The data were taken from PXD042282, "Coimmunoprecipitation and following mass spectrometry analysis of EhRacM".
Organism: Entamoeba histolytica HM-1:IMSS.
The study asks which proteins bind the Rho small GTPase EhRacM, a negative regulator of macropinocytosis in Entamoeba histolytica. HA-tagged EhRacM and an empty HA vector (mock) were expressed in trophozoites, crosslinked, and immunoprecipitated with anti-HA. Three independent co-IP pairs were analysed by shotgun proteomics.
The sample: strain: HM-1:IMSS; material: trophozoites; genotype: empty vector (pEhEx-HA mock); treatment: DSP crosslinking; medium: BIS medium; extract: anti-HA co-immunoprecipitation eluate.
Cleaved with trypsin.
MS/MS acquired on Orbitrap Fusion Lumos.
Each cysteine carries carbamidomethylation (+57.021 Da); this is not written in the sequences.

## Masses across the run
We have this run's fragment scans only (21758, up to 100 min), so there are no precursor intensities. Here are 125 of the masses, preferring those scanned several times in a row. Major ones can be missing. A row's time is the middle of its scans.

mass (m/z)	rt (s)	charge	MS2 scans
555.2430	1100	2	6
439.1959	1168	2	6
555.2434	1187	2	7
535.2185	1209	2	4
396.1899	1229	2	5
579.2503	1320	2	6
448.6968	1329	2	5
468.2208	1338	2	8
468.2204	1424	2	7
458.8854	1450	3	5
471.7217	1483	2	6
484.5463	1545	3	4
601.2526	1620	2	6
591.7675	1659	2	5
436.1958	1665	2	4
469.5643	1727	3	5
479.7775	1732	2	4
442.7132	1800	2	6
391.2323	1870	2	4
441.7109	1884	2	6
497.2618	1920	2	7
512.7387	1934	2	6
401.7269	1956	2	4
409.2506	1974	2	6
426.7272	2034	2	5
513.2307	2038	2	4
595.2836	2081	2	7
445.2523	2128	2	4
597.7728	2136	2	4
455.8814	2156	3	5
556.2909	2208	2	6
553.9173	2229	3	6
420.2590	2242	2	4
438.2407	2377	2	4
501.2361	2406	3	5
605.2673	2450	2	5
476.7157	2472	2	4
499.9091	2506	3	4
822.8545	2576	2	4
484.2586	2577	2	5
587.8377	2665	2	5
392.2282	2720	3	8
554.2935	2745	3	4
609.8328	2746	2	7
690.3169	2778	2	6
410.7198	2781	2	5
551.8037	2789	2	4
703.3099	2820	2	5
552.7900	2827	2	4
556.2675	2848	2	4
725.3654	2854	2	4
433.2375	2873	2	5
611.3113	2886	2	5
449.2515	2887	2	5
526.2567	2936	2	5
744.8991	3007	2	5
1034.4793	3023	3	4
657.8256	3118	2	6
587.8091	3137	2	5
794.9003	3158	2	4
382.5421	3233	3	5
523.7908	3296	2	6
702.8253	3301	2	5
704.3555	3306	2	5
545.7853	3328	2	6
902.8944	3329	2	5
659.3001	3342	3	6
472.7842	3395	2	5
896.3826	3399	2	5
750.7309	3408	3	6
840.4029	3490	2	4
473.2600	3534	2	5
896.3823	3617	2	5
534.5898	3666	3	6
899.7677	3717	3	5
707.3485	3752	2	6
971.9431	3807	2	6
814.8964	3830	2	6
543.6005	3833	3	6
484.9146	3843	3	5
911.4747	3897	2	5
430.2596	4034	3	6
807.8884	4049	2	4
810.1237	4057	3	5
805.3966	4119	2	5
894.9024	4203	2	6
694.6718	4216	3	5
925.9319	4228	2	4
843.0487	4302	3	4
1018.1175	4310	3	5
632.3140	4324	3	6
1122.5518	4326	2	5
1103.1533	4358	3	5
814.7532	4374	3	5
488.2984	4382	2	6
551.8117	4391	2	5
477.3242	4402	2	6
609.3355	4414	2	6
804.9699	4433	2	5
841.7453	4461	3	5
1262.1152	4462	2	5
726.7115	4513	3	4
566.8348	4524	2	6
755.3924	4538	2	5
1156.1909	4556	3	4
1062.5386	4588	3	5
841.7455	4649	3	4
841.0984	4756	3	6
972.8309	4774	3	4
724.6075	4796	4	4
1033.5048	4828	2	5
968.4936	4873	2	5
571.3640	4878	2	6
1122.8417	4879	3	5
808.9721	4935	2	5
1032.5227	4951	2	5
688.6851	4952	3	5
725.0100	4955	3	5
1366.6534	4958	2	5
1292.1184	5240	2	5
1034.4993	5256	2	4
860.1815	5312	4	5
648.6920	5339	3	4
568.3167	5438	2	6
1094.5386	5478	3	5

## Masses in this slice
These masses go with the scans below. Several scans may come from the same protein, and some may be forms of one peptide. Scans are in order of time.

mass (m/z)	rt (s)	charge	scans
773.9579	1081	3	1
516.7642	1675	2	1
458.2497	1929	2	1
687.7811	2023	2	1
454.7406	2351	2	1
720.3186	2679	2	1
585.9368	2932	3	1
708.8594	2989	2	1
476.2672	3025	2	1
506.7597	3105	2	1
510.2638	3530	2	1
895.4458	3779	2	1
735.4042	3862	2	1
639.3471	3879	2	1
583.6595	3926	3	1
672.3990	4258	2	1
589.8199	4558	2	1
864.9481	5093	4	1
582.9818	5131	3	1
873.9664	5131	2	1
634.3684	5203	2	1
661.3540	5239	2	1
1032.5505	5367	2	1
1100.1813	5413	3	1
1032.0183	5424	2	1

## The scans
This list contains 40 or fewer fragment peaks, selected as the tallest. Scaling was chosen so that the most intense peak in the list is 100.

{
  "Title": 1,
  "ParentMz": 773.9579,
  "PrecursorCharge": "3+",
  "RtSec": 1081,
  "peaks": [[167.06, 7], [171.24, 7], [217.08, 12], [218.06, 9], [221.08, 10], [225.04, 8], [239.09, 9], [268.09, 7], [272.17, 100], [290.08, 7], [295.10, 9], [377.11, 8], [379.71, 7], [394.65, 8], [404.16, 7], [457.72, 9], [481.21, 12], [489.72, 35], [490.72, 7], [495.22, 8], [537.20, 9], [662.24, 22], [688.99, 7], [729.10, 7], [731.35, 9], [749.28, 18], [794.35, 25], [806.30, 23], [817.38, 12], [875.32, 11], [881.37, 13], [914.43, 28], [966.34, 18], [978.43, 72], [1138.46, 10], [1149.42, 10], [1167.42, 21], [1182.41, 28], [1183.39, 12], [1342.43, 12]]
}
Suggested sequence: KCDEESGCTDCPSGNQM[Oxidation]NSK
Est. probability: 0.99
Competing matches: -
Protein: Protein kinase domain-containing protein (EHI_061870, C4MA57)
Peaks accounted for: 495.22 y(4); 794.35 y(7); 881.37 y(8); 978.43 y(9); 489.72 y(9)(2+); 1138.46 y(10); 404.16 b(3); 662.24 b(5); 749.28 b(6); 806.30 b(7); 966.34 b(8); 1182.41 b(10); 1342.43 b(11); 817.38 y(8)-CH4SO; 914.43 y(9)-CH4SO; 457.72 y(9)-CH4SO(2+); 481.21 y(9)-NH3(2+); 394.65 b(7)-H2O(2+); 217.08 internal ES; 218.06 internal GC; 377.11 internal CTD

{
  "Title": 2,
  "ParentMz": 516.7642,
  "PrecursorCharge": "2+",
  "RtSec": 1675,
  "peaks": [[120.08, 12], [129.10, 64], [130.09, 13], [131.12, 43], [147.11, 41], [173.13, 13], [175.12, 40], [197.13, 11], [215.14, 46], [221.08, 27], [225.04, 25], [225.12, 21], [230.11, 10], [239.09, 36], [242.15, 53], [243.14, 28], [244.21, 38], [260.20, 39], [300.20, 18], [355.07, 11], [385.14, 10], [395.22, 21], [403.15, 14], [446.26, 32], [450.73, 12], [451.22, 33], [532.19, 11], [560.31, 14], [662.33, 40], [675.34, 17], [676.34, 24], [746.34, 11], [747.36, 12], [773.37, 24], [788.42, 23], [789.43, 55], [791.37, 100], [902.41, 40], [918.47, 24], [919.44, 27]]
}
Suggested sequence: IQESEGEIK
Est. probability: 0.99
Competing matches: -
Protein: Uncharacterized protein (EHI_199720, B1N425)
Peaks accounted for: 147.11 y(1); 260.20 y(2); 446.26 y(4); 662.33 y(6); 791.37 y(7); 919.44 y(8); 242.15 b(2); 129.10 y(1)-H2O; 130.09 y(1)-NH3; 773.37 y(7)-H2O; 902.41 y(8)-NH3; 451.22 y(8)-H2O(2+); 225.12 b(2)-NH3; 215.14 internal EI-CO; 243.14 internal EI; 403.15 internal ESEG

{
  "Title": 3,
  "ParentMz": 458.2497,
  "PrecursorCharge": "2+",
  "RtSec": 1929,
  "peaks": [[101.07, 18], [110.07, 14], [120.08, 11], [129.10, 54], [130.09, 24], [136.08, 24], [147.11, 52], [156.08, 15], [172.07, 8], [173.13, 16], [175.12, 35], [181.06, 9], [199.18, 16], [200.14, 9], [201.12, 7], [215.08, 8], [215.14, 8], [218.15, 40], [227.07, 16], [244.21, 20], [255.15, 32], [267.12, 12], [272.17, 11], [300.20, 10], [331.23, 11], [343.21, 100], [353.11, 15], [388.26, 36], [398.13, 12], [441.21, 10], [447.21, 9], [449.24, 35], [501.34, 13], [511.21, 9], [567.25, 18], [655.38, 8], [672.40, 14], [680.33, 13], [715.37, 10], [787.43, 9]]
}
Suggested sequence: QDGNLGLAK
Est. probability: 0.99
Competing matches: -
Protein: COP9 signalosome complex subunit 3, putative (EHI_103560, C4LVK0)
Peaks accounted for: 147.11 y(1); 218.15 y(2); 331.23 y(3); 388.26 y(4); 501.34 y(5); 672.40 y(7); 787.43 y(8); 129.10 y(1)-H2O; 130.09 y(1)-NH3; 200.14 y(2)-H2O; 201.12 y(2)-NH3; 655.38 y(7)-NH3; 227.07 b(2)-NH3; 398.13 b(4)-NH3; 511.21 b(5)-NH3; 567.25 b(6)-H2O; 680.33 b(7)-H2O; 101.07 a(1); 449.24 precursor-H2O(2+); 172.07 internal GN

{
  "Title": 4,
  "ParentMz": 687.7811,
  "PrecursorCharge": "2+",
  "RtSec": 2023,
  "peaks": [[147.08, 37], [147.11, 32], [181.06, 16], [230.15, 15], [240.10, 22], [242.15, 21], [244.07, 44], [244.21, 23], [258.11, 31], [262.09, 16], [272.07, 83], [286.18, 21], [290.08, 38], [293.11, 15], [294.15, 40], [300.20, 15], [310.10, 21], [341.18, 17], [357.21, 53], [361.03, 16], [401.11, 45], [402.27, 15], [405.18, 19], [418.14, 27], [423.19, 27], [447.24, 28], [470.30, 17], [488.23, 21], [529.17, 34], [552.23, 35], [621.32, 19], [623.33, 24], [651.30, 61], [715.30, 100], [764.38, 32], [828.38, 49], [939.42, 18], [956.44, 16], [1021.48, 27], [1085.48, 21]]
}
Suggested sequence: ECEQIYEEM[Oxidation]K
Est. probability: 0.99
Competing matches: -
Protein: COP9 signalosome complex subunit 3, putative (EHI_103560, C4LVK0)
Peaks accounted for: 147.11 y(1); 294.15 y(2); 423.19 y(3); 552.23 y(4); 715.30 y(5); 828.38 y(6); 956.44 y(7); 1085.48 y(8); 290.08 b(2); 230.15 y(2)-CH4SO; 405.18 y(3)-H2O; 488.23 y(4)-CH4SO; 651.30 y(5)-CH4SO; 764.38 y(6)-CH4SO; 939.42 y(7)-NH3; 1021.48 y(8)-CH4SO; 272.07 b(2)-H2O; 401.11 b(3)-H2O; 529.17 b(4)-H2O; 262.09 a(2); 240.10 internal EQ-H2O; 242.15 internal QI; 258.11 internal EQ; 293.11 internal YE; 418.14 internal CEQ

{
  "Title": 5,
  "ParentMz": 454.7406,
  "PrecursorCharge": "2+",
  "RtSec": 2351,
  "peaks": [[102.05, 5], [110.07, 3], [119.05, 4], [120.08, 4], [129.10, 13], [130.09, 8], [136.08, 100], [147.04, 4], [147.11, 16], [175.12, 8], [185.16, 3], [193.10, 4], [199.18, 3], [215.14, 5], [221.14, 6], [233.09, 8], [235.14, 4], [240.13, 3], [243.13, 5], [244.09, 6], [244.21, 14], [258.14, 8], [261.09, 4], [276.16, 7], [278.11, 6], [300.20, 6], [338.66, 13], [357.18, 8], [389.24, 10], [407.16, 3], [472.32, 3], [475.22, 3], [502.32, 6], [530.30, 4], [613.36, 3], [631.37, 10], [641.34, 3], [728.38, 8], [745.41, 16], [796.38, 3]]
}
Suggested sequence: YNELLEK
Est. probability: 0.99
Competing matches: -
Protein: COP9 signalosome complex subunit 3, putative (EHI_103560, C4LVK0)
Peaks accounted for: 147.11 y(1); 276.16 y(2); 389.24 y(3); 502.32 y(4); 631.37 y(5); 745.41 y(6); 278.11 b(2); 407.16 b(3); 129.10 y(1)-H2O; 130.09 y(1)-NH3; 258.14 y(2)-H2O; 613.36 y(5)-H2O; 728.38 y(6)-NH3; 261.09 b(2)-NH3; 215.14 internal EL-CO; 243.13 internal EL; 244.09 internal NE; 357.18 internal NEL; 102.05 imm(E); 136.08 imm(Y)

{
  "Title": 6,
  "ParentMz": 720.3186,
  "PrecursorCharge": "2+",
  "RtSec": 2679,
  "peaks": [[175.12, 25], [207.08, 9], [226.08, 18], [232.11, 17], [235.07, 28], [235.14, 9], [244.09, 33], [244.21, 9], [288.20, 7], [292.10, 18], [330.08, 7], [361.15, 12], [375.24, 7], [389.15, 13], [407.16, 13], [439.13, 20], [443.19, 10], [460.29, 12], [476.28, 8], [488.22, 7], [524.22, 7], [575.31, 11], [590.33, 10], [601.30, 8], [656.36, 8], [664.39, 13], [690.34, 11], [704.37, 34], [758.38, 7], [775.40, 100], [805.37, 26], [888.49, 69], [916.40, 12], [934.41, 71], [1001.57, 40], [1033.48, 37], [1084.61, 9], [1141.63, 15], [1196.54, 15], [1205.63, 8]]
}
Suggested sequence: ENYVEDDDATLR
Est. probability: 0.99
Competing matches: -
Protein: Glycylpeptide N-tetradecanoyltransferase (EHI_159730, C4LX52)
Peaks accounted for: 175.12 y(1); 288.20 y(2); 460.29 y(4); 575.31 y(5); 690.34 y(6); 805.37 y(7); 934.41 y(8); 1033.48 y(9); 1196.54 y(10); 244.09 b(2); 407.16 b(3); 916.40 y(8)-H2O; 226.08 b(2)-H2O; 389.15 b(3)-H2O; 488.22 b(4)-H2O
Probably mixed in: M[Oxidation]SGM[Oxidation]LLANNTSIR (2+), giving 235.07 b(2); 292.10 b(3); 375.24 y(3); 439.13 b(4); 476.28 y(4); 590.33 y(5); 704.37 y(6); 775.40 y(7); 888.49 y(8); 1001.57 y(9); 1205.63 y(11)

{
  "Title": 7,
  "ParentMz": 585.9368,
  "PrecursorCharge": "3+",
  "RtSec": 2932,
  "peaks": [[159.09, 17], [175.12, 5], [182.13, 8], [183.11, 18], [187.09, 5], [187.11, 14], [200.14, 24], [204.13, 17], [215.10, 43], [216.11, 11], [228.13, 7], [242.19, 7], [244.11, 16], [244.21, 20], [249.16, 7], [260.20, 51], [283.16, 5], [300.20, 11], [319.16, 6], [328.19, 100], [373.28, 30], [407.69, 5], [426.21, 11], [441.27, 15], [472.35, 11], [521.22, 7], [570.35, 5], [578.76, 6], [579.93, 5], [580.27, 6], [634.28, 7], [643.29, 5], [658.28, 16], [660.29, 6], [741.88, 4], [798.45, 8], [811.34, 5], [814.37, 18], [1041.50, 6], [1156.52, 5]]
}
Suggested sequence: QVGWEDGGIGVHSDDGK
Est. probability: 0.99
Competing matches: -
Protein: B30.2/SPRY domain-containing protein (EHI_116470, C4MBL8)
Peaks accounted for: 204.13 y(2); 319.16 y(3); 521.22 y(5); 658.28 y(6); 814.37 y(8); 407.69 y(8)(2+); 1041.50 y(11); 1156.52 y(12); 578.76 y(12)(2+); 643.29 y(13)(2+); 228.13 b(2); 187.11 y(2)-NH3; 634.28 y(13)-H2O(2+); 811.34 b(8)-H2O; 200.14 a(2); 579.93 precursor-H2O(3+); 159.09 imm(W); 580.27 precursor-H2O(3+) 13C

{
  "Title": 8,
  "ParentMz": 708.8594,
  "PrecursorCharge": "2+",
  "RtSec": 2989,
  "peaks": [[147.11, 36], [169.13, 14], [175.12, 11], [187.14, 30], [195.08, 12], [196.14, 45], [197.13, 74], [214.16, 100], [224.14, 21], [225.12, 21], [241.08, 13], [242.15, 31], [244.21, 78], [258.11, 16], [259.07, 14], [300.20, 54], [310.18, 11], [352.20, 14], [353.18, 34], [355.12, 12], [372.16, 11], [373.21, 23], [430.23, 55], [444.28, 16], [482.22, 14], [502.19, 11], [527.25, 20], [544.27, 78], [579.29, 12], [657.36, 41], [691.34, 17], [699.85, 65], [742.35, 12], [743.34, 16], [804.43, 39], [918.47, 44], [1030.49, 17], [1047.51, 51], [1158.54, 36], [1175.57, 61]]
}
Suggested sequence: QIQENFINGPEK
Est. probability: 0.99
Competing matches: -
Protein: COP9 signalosome complex subunit 3, putative (EHI_103560, C4LVK0)
Peaks accounted for: 147.11 y(1); 373.21 y(3); 430.23 y(4); 544.27 y(5); 657.36 y(6); 804.43 y(7); 918.47 y(8); 1047.51 y(9); 1175.57 y(10); 242.15 b(2); 527.25 y(5)-NH3; 1030.49 y(9)-NH3; 1158.54 y(10)-NH3; 579.29 y(10)-H2O(2+); 224.14 b(2)-H2O; 225.12 b(2)-NH3; 352.20 b(3)-H2O; 353.18 b(3)-NH3; 482.22 b(4)-NH3; 742.35 b(6)-H2O; 214.16 a(2); 699.85 precursor-H2O(2+); 258.11 internal QE

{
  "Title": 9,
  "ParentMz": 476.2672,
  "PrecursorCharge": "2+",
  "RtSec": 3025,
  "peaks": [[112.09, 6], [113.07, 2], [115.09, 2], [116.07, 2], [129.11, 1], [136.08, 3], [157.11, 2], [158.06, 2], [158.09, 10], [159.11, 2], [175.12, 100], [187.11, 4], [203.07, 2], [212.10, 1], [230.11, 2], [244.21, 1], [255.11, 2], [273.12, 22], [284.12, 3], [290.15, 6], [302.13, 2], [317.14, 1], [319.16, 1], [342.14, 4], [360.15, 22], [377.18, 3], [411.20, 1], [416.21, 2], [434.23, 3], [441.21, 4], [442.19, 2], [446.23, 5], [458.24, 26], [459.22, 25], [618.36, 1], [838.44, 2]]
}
Suggested sequence: IGYSVSLGR
Est. probability: 0.90
Competing matches: -
Protein: Uncharacterized protein (EHI_166430, C4M7E9)
Peaks accounted for: 175.12 y(1); 618.36 y(6); 838.44 y(8); 157.11 y(1)-H2O; 158.09 y(1)-NH3; 159.11 internal SV-CO; 187.11 internal SV; 112.09 imm(R-NH3); 129.11 imm(R); 136.08 imm(Y)

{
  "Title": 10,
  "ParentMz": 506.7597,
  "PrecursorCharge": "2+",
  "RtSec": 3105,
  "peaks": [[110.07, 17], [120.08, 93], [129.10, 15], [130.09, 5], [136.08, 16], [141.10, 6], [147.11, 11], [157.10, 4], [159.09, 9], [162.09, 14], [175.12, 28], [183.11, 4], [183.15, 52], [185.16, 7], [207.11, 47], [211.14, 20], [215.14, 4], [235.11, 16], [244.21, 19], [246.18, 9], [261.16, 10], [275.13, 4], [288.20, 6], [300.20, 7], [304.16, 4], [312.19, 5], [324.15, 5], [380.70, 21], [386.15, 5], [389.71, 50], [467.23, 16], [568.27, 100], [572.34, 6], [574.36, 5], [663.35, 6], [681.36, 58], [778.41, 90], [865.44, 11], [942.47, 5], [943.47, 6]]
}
Suggested sequence: FSPLTYER
Est. probability: 0.99
Competing matches: -
Protein: COP9 signalosome complex subunit 3, putative (EHI_103560, C4LVK0)
Peaks accounted for: 175.12 y(1); 304.16 y(2); 467.23 y(3); 568.27 y(4); 681.36 y(5); 778.41 y(6); 389.71 y(6)(2+); 865.44 y(7); 235.11 b(2); 663.35 y(5)-H2O; 380.70 y(6)-H2O(2+); 207.11 a(2); 183.15 internal PL-CO; 211.14 internal PL; 215.14 internal LT; 312.19 internal PLT; 120.08 imm(F); 136.08 imm(Y)

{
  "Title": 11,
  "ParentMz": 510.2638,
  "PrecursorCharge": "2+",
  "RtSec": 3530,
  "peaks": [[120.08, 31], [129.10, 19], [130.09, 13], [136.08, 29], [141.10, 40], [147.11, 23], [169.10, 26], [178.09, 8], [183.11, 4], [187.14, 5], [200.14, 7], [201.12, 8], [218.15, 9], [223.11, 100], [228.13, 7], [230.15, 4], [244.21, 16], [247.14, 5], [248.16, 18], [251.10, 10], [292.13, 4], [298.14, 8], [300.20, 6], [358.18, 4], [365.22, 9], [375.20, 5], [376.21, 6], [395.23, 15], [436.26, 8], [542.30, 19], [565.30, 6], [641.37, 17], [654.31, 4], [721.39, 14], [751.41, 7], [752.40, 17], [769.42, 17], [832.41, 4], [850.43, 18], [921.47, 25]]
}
Suggested sequence: SYQVFFTK
Est. probability: 0.99
Competing matches: -
Protein: B30.2/SPRY domain-containing protein (EHI_116470, C4MBL8)
Peaks accounted for: 147.11 y(1); 248.16 y(2); 395.23 y(3); 542.30 y(4); 641.37 y(5); 769.42 y(6); 251.10 b(2); 129.10 y(1)-H2O; 130.09 y(1)-NH3; 230.15 y(2)-H2O; 751.41 y(6)-H2O; 752.40 y(6)-NH3; 376.21 y(6)-H2O(2+); 223.11 a(2); 200.14 internal QV-CO; 228.13 internal QV; 247.14 internal VF; 292.13 internal YQ; 375.20 internal QVF; 120.08 imm(F); 136.08 imm(Y)

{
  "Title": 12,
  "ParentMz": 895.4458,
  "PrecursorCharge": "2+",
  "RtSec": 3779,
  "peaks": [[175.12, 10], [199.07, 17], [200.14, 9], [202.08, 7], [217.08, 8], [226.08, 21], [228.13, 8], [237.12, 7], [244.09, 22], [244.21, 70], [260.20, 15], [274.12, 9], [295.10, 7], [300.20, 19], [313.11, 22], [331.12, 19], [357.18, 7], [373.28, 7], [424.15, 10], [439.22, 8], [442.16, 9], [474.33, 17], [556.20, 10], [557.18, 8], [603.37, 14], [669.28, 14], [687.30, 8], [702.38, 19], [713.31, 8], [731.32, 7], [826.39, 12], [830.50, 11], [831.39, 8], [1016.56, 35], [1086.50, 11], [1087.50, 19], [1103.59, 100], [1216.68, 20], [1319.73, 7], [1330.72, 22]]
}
Suggested sequence: ENSENISGENIETIIK
Est. probability: 0.99
Competing matches: -
Protein: Uncharacterized protein (EHI_199720, B1N425)
Peaks accounted for: 260.20 y(2); 373.28 y(3); 474.33 y(4); 603.37 y(5); 830.50 y(7); 1016.56 y(9); 1103.59 y(10); 1216.68 y(11); 1330.72 y(12); 244.09 b(2); 331.12 b(3); 687.30 b(6); 226.08 b(2)-H2O; 313.11 b(3)-H2O; 442.16 b(4)-H2O; 556.20 b(5)-H2O; 557.18 b(5)-NH3; 669.28 b(6)-H2O; 199.07 internal SE-H2O; 200.14 internal NI-CO; 202.08 internal NS; 217.08 internal SE; 228.13 internal NI; 357.18 internal ENI

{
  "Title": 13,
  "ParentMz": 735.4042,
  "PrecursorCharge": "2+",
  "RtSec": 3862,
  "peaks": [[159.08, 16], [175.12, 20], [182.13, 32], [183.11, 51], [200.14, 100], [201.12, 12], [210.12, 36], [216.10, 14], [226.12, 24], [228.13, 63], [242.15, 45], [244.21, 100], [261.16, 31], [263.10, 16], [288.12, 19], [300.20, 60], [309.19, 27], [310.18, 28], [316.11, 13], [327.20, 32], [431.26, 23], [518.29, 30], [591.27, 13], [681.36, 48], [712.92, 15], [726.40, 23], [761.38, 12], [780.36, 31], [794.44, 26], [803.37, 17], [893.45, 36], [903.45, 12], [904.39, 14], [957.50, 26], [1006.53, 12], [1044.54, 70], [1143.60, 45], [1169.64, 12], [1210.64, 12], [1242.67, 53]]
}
Suggested sequence: QVVVSYIYSGINK
Est. probability: 0.99
Competing matches: -
Protein: COP9 signalosome complex subunit 3, putative (EHI_103560, C4LVK0)
Peaks accounted for: 261.16 y(2); 431.26 y(4); 518.29 y(5); 681.36 y(6); 794.44 y(7); 957.50 y(8); 1044.54 y(9); 1143.60 y(10); 1242.67 y(11); 228.13 b(2); 327.20 b(3); 210.12 b(2)-H2O; 309.19 b(3)-H2O; 310.18 b(3)-NH3; 200.14 a(2); 726.40 precursor-H2O(2+)

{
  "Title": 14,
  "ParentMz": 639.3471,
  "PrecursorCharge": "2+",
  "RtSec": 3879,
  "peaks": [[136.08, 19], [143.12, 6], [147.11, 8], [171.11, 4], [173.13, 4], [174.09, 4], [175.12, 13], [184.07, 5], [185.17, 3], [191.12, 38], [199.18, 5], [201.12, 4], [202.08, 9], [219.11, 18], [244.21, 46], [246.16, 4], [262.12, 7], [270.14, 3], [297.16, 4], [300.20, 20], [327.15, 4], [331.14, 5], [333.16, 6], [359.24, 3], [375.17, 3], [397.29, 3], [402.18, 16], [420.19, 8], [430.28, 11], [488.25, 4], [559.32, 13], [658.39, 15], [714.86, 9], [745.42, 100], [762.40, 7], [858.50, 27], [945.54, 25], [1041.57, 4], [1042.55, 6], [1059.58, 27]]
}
Suggested sequence: AFNSISVEALAR
Est. probability: 0.99
Competing matches: -
Protein: COP9 signalosome complex subunit 3, putative (EHI_103560, C4LVK0)
Peaks accounted for: 175.12 y(1); 246.16 y(2); 359.24 y(3); 430.28 y(4); 559.32 y(5); 658.39 y(6); 745.42 y(7); 858.50 y(8); 945.54 y(9); 1059.58 y(10); 219.11 b(2); 333.16 b(3); 420.19 b(4); 1041.57 y(10)-H2O; 1042.55 y(10)-NH3; 402.18 b(4)-H2O; 191.12 a(2); 173.13 internal SI-CO; 174.09 internal NS-CO; 184.07 internal NS-H2O; 201.12 internal SI; 202.08 internal NS; 262.12 internal FN

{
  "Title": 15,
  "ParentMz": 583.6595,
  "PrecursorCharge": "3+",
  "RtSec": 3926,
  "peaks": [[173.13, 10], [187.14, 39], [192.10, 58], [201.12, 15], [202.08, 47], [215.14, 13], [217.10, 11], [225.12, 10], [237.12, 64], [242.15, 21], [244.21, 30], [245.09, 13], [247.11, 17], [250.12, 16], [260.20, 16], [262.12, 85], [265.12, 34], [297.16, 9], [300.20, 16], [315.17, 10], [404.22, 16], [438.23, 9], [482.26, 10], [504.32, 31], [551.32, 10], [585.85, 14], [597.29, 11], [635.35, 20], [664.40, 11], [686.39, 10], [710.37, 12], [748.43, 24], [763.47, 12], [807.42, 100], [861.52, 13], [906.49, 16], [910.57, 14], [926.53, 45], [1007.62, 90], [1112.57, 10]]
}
Suggested sequence: YTISNYPSSHLLILK
Est. probability: 0.99
Competing matches: -
Protein: COP9 signalosome complex subunit 3, putative (EHI_103560, C4LVK0)
Peaks accounted for: 260.20 y(2); 187.14 y(3)(2+); 910.57 y(8); 1007.62 y(9); 504.32 y(9)(2+); 585.85 y(10)(2+); 686.39 y(12)(2+); 265.12 b(2); 247.11 b(2)-H2O; 237.12 a(2); 297.16 internal ISN-H2O; 315.17 internal ISN; 635.35 internal PSSHLL
Probably mixed in: FNVPIDTSFK (2+), giving 262.12 b(2); 482.26 y(4); 597.29 y(5); 710.37 y(6); 807.42 y(7); 906.49 y(8)

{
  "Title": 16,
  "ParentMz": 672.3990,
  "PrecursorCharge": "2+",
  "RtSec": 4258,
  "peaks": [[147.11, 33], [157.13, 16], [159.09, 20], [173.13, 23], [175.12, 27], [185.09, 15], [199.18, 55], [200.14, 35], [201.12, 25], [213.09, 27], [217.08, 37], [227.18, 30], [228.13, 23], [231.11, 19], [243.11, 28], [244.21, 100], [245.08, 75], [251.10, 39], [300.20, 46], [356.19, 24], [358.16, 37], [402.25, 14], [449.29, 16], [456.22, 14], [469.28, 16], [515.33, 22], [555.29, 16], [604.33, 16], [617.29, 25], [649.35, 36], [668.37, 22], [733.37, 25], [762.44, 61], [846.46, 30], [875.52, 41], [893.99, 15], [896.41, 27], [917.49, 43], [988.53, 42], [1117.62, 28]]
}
Suggested sequence: ILNQIISNLTSK
Est. probability: 0.90
Competing matches: -
Protein: Uncharacterized protein (EHI_199720, B1N425)
Peaks accounted for: 147.11 y(1); 649.35 y(6); 762.44 y(7); 875.52 y(8); 1117.62 y(10); 227.18 b(2); 469.28 b(4); 199.18 a(2); 356.19 internal LNQ
Probably mixed in: DELAAIETELNK (2+), giving 245.08 b(2); 358.16 b(3); 604.33 y(5); 733.37 y(6); 846.46 y(7); 917.49 y(8); 988.53 y(9)

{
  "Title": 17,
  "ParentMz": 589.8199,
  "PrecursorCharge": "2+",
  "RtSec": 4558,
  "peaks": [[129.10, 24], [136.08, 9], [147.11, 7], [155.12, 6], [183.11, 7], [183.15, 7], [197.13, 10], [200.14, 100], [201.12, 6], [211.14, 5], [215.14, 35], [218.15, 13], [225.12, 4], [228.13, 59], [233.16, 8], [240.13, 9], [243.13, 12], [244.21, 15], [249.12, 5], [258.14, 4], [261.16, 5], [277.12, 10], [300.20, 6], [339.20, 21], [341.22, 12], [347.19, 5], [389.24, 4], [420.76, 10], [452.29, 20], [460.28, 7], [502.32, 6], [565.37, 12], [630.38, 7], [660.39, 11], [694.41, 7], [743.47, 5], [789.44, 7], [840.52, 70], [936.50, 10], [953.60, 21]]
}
Suggested sequence: ELFESILEKA
Est. probability: 0.99
Competing matches: -
Protein: TFIIB-type domain-containing protein (EHI_050980, C4LTW8)
Peaks accounted for: 218.15 y(2); 347.19 y(3); 460.28 y(4); 660.39 y(6); 789.44 y(7); 936.50 y(8); 243.13 b(2); 200.14 y(2)-H2O; 201.12 y(2)-NH3; 225.12 b(2)-H2O; 215.14 a(2)

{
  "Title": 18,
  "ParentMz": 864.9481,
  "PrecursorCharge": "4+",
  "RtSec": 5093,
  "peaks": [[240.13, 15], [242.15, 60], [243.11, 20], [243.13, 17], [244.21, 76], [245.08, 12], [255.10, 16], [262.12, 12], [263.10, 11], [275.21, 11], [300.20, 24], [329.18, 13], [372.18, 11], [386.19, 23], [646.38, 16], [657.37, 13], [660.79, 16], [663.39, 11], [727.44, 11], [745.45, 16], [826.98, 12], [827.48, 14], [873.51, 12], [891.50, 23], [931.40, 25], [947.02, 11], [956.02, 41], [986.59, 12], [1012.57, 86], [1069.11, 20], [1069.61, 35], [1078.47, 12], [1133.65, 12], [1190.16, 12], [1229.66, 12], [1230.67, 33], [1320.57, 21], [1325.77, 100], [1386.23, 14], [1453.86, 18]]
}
Suggested sequence: IQSTQEDEFNQILEEAQKPLELQVEELKK
Est. probability: 0.99
Competing matches: -
Protein: Uncharacterized protein (EHI_064640, C4M0D0)
Peaks accounted for: 275.21 y(2); 646.38 y(5); 745.45 y(6); 873.51 y(7); 986.59 y(8); 1325.77 y(11); 663.39 y(11)(2+); 1453.86 y(12); 727.44 y(12)(2+); 826.98 y(14)(2+); 891.50 y(15)(2+); 956.02 y(16)(2+); 1012.57 y(17)(2+); 1069.11 y(18)(2+); 1190.16 y(20)(2+); 242.15 b(2); 329.18 b(3); 931.40 b(8); 1078.47 b(9); 1320.57 b(11); 947.02 y(16)-H2O(2+); 243.11 internal NQ; 243.13 internal LE; 245.08 internal ED; 262.12 internal FN; 372.18 internal LEE; 827.48 y(14)(2+) 13C; 1069.61 y(18)(2+) 13C

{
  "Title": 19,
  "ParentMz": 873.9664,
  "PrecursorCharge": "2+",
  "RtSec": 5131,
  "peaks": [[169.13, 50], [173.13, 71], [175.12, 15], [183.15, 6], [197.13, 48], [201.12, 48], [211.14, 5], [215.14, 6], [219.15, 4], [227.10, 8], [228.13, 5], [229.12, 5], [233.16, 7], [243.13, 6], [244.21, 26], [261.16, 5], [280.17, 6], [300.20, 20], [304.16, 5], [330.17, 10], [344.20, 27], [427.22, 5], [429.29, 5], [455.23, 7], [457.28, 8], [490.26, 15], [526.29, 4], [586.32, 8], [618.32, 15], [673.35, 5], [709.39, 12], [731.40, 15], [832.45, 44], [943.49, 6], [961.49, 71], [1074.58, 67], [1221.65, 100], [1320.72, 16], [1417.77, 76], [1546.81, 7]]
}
Suggested sequence: SLEPVFLETLQSVER
Est. probability: 0.99
Competing matches: -
Protein: COP9 signalosome complex subunit 3, putative (EHI_103560, C4LVK0)
Peaks accounted for: 175.12 y(1); 304.16 y(2); 490.26 y(4); 618.32 y(5); 731.40 y(6); 832.45 y(7); 961.49 y(8); 1074.58 y(9); 1221.65 y(10); 1320.72 y(11); 1417.77 y(12); 709.39 y(12)(2+); 1546.81 y(13); 201.12 b(2); 330.17 b(3); 526.29 b(5); 673.35 b(6); 943.49 y(8)-H2O; 173.13 a(2); 169.13 internal PV-CO; 197.13 internal PV; 215.14 internal TL; 227.10 internal EP; 229.12 internal VE; 233.16 internal FL-CO; 243.13 internal LE; 261.16 internal FL; 344.20 internal PVF; 457.28 internal PVFL; 586.32 internal PVFLE

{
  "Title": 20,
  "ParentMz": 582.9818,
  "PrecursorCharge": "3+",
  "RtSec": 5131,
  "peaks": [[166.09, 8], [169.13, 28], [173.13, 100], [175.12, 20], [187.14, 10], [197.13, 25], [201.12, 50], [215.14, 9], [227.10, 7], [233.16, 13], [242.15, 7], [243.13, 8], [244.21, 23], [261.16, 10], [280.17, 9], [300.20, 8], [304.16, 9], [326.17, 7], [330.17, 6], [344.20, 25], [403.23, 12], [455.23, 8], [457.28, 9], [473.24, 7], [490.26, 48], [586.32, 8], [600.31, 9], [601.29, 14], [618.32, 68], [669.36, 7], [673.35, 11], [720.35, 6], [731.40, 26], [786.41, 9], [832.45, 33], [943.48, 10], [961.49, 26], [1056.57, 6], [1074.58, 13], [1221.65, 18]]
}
The same neutral mass as scan 19, in a different charge state and at about the same time. Recurring here: scan 19's y(2), y(4), y(5), y(6), y(7), y(8), y(9) and y(10).
Suggested sequence: SLEPVFLETLQSVER
Est. probability: 0.99
Competing matches: -
Protein: COP9 signalosome complex subunit 3, putative (EHI_103560, C4LVK0)
Peaks accounted for: 175.12 y(1); 304.16 y(2); 403.23 y(3); 490.26 y(4); 618.32 y(5); 731.40 y(6); 832.45 y(7); 961.49 y(8); 1074.58 y(9); 1221.65 y(10); 201.12 b(2); 330.17 b(3); 673.35 b(6); 473.24 y(4)-NH3; 600.31 y(5)-H2O; 601.29 y(5)-NH3; 943.48 y(8)-H2O; 1056.57 y(9)-H2O; 173.13 a(2); 169.13 internal PV-CO; 187.14 internal TL-CO; 197.13 internal PV; 215.14 internal TL; 227.10 internal EP; 233.16 internal FL-CO; 242.15 internal LQ; 243.13 internal LE; 261.16 internal FL; 326.17 internal EPV; 344.20 internal PVF; 457.28 internal PVFL; 586.32 internal PVFLE

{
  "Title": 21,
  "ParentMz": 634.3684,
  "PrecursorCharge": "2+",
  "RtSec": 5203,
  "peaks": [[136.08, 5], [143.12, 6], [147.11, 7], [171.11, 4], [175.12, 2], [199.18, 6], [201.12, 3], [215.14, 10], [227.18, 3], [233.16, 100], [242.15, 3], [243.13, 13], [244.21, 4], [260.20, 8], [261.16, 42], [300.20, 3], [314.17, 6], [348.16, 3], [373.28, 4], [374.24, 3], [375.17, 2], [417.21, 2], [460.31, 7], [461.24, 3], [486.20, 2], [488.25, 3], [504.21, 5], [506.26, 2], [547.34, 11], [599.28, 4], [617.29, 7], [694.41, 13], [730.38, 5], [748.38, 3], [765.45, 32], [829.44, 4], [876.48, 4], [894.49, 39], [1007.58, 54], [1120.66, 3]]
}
Suggested sequence: FIIEAFSSILK
Est. probability: 0.99
Competing matches: -
Protein: COP9 signalosome complex subunit 3, putative (EHI_103560, C4LVK0)
Peaks accounted for: 147.11 y(1); 260.20 y(2); 373.28 y(3); 460.31 y(4); 547.34 y(5); 694.41 y(6); 765.45 y(7); 894.49 y(8); 1007.58 y(9); 1120.66 y(10); 261.16 b(2); 374.24 b(3); 876.48 y(8)-H2O; 233.16 a(2); 199.18 internal II-CO; 201.12 internal SI; 215.14 internal IE-CO; 227.18 internal II; 243.13 internal IE; 314.17 internal IEA; 348.16 internal EAF; 461.24 internal IEAF

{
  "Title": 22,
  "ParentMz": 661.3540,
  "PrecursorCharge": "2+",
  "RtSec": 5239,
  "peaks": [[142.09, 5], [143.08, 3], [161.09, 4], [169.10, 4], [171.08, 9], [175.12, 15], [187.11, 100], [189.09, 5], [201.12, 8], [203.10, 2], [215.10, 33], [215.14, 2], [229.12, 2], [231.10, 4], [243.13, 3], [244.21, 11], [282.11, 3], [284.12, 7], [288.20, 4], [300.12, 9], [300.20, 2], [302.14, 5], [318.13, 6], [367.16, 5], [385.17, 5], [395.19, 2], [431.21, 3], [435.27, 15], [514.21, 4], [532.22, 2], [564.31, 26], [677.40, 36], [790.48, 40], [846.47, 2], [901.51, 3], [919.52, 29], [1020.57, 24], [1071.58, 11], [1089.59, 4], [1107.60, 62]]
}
Suggested sequence: DVSTELLEFIR
Est. probability: 0.99
Competing matches: -
Protein: Uncharacterized protein (EHI_166430, C4M7E9)
Peaks accounted for: 175.12 y(1); 288.20 y(2); 435.27 y(3); 564.31 y(4); 677.40 y(5); 790.48 y(6); 919.52 y(7); 1020.57 y(8); 1107.60 y(9); 215.10 b(2); 302.14 b(3); 532.22 b(5); 901.51 y(7)-H2O; 1089.59 y(9)-H2O; 284.12 b(3)-H2O; 385.17 b(4)-H2O; 514.21 b(5)-H2O; 187.11 a(2); 161.09 internal ST-CO; 171.08 internal ST-H2O; 189.09 internal ST; 203.10 internal TE-CO; 215.14 internal EL-CO; 231.10 internal TE; 243.13 internal EL; 300.12 internal STE-H2O; 318.13 internal STE; 431.21 internal STEL

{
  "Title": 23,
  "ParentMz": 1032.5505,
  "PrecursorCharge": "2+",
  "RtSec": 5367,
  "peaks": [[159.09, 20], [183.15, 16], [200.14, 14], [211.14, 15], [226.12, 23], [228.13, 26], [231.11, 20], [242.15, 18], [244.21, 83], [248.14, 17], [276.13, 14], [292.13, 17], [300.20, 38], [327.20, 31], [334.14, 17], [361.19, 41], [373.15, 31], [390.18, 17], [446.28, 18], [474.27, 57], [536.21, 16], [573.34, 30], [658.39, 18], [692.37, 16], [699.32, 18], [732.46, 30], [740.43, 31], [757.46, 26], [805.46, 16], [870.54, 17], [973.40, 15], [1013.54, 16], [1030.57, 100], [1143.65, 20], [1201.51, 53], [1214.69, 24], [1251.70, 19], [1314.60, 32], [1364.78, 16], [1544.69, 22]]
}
Suggested sequence: QFNYFIDLYQPLLVYK
Est. probability: 0.90
Competing matches: -
Protein: COP9 signalosome complex subunit 3, putative (EHI_103560, C4LVK0)
Peaks accounted for: 732.46 y(6); 1251.70 y(10); 1364.78 y(11); 276.13 b(2); 390.18 b(3); 373.15 b(3)-NH3; 536.21 b(4)-NH3; 248.14 a(2)

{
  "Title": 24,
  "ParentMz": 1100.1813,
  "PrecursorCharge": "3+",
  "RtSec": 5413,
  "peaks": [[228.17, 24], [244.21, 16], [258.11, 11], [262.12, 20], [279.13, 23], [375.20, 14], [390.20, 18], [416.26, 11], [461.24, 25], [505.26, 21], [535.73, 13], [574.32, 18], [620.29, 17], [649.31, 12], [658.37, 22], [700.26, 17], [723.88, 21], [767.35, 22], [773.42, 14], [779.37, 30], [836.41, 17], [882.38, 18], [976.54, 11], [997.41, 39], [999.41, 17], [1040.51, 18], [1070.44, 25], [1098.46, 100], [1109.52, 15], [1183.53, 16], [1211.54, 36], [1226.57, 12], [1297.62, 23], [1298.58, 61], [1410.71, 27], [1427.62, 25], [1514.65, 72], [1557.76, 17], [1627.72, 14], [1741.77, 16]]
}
Suggested sequence: VKPPM[Oxidation]ENDIGEALFNLSESITDDFDEQTK
Est. probability: 0.99
Competing matches: -
Protein: Uncharacterized protein (EHI_166430, C4M7E9)
Peaks accounted for: 505.26 y(4); 620.29 y(5); 767.35 y(6); 882.38 y(7); 997.41 y(8); 1098.46 y(9); 1211.54 y(10); 1298.58 y(11); 1427.62 y(12); 1514.65 y(13); 1627.72 y(14); 1741.77 y(15); 228.17 b(2); 1040.51 b(9); 1226.57 b(11); 1297.62 b(12); 649.31 b(12)(2+); 1557.76 b(14); 836.41 b(15)(2+); 258.11 internal EQ; 262.12 internal FN; 375.20 internal LFN; 461.24 internal EALF; 700.26 internal PPM[Oxidation]END

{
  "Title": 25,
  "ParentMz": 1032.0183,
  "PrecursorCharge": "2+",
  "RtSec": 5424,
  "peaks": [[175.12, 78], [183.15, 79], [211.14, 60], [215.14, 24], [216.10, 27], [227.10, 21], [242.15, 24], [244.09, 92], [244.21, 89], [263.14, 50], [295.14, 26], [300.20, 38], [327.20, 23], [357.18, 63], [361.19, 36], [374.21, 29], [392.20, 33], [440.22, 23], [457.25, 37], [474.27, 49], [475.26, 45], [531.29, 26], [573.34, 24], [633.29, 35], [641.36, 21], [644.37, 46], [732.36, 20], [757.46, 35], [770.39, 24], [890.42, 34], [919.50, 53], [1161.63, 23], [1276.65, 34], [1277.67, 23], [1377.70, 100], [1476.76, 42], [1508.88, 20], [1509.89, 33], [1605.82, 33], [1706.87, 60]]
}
Suggested sequence: NEITEVTDEIFQLENLR
Est. probability: 0.99
Competing matches: -
Protein: DnaJ family protein (EHI_068000, C4LTZ6)
Peaks accounted for: 175.12 y(1); 531.29 y(4); 644.37 y(5); 919.50 y(7); 1161.63 y(9); 1276.65 y(10); 1377.70 y(11); 1476.76 y(12); 1605.82 y(13); 1706.87 y(14); 244.09 b(2); 357.18 b(3); 440.22 b(4)-H2O; 216.10 a(2); 215.14 internal IT; 242.15 internal QL

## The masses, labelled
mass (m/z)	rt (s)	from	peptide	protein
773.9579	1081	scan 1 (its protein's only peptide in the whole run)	KCDEESGCTDCPSGNQM[Oxidation]NSK	Protein kinase domain-containing protein (C4MA57) (rests on one peptide)
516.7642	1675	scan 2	IQESEGEIK	Uncharacterized protein (B1N425)
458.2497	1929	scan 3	QDGNLGLAK	COP9 signalosome complex subunit 3, putative (C4LVK0)
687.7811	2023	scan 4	ECEQIYEEM[Oxidation]K	COP9 signalosome complex subunit 3, putative (C4LVK0)
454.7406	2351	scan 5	YNELLEK	COP9 signalosome complex subunit 3, putative (C4LVK0)
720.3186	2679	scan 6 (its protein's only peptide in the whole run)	ENYVEDDDATLR	Glycylpeptide N-tetradecanoyltransferase (C4LX52) (rests on one peptide)
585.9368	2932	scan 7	QVGWEDGGIGVHSDDGK	B30.2/SPRY domain-containing protein (C4MBL8)
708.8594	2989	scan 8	QIQENFINGPEK	COP9 signalosome complex subunit 3, putative (C4LVK0)
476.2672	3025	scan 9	IGYSVSLGR	Uncharacterized protein (C4M7E9)
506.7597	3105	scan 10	FSPLTYER	COP9 signalosome complex subunit 3, putative (C4LVK0)
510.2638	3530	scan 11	SYQVFFTK	B30.2/SPRY domain-containing protein (C4MBL8)
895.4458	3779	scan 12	ENSENISGENIETIIK	Uncharacterized protein (B1N425)
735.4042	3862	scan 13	QVVVSYIYSGINK	COP9 signalosome complex subunit 3, putative (C4LVK0)
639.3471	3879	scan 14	AFNSISVEALAR	COP9 signalosome complex subunit 3, putative (C4LVK0)
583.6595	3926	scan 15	YTISNYPSSHLLILK	COP9 signalosome complex subunit 3, putative (C4LVK0)
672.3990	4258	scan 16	ILNQIISNLTSK	Uncharacterized protein (B1N425)
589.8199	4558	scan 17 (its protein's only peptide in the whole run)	ELFESILEKA	TFIIB-type domain-containing protein (C4LTW8) (rests on one peptide)
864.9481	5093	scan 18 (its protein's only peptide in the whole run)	IQSTQEDEFNQILEEAQKPLELQVEELKK	Uncharacterized protein (C4M0D0) (rests on one peptide)
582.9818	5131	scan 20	SLEPVFLETLQSVER	COP9 signalosome complex subunit 3, putative (C4LVK0)
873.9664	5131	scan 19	SLEPVFLETLQSVER	COP9 signalosome complex subunit 3, putative (C4LVK0)
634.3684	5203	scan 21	FIIEAFSSILK	COP9 signalosome complex subunit 3, putative (C4LVK0)
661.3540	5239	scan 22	DVSTELLEFIR	Uncharacterized protein (C4M7E9)
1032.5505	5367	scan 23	QFNYFIDLYQPLLVYK	COP9 signalosome complex subunit 3, putative (C4LVK0)
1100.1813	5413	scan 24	VKPPM[Oxidation]ENDIGEALFNLSESITDDFDEQTK	Uncharacterized protein (C4M7E9)
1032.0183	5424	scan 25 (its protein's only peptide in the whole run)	NEITEVTDEIFQLENLR	DnaJ family protein (C4LTZ6) (rests on one peptide)

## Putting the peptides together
- Scans 2, 12 and 16: 3 peptides of Uncharacterized protein (EHI_199720, B1N425). These scans cover residues 41-56, 203-214 and 228-236 of its 416 residues.
- Scans 3, 4, 5, 8, 10, 13, 14, 15, 19, 20, 21 and 23: 11 peptides of COP9 signalosome complex subunit 3, putative (EHI_103560, C4LVK0). These scans cover residues 27-56, 88-102, 233-260, 263-295, 299-310 and 362-371 of its 389 residues.
- Scans 7 and 11: 2 peptides of B30.2/SPRY domain-containing protein (EHI_116470, C4MBL8). These scans cover residues 182-198 and 227-234 of its 282 residues.
- Scans 9, 22 and 24: 3 peptides of Uncharacterized protein (EHI_166430, C4M7E9). These scans cover residues 5-15, 104-112 and 207-235 of its 278 residues.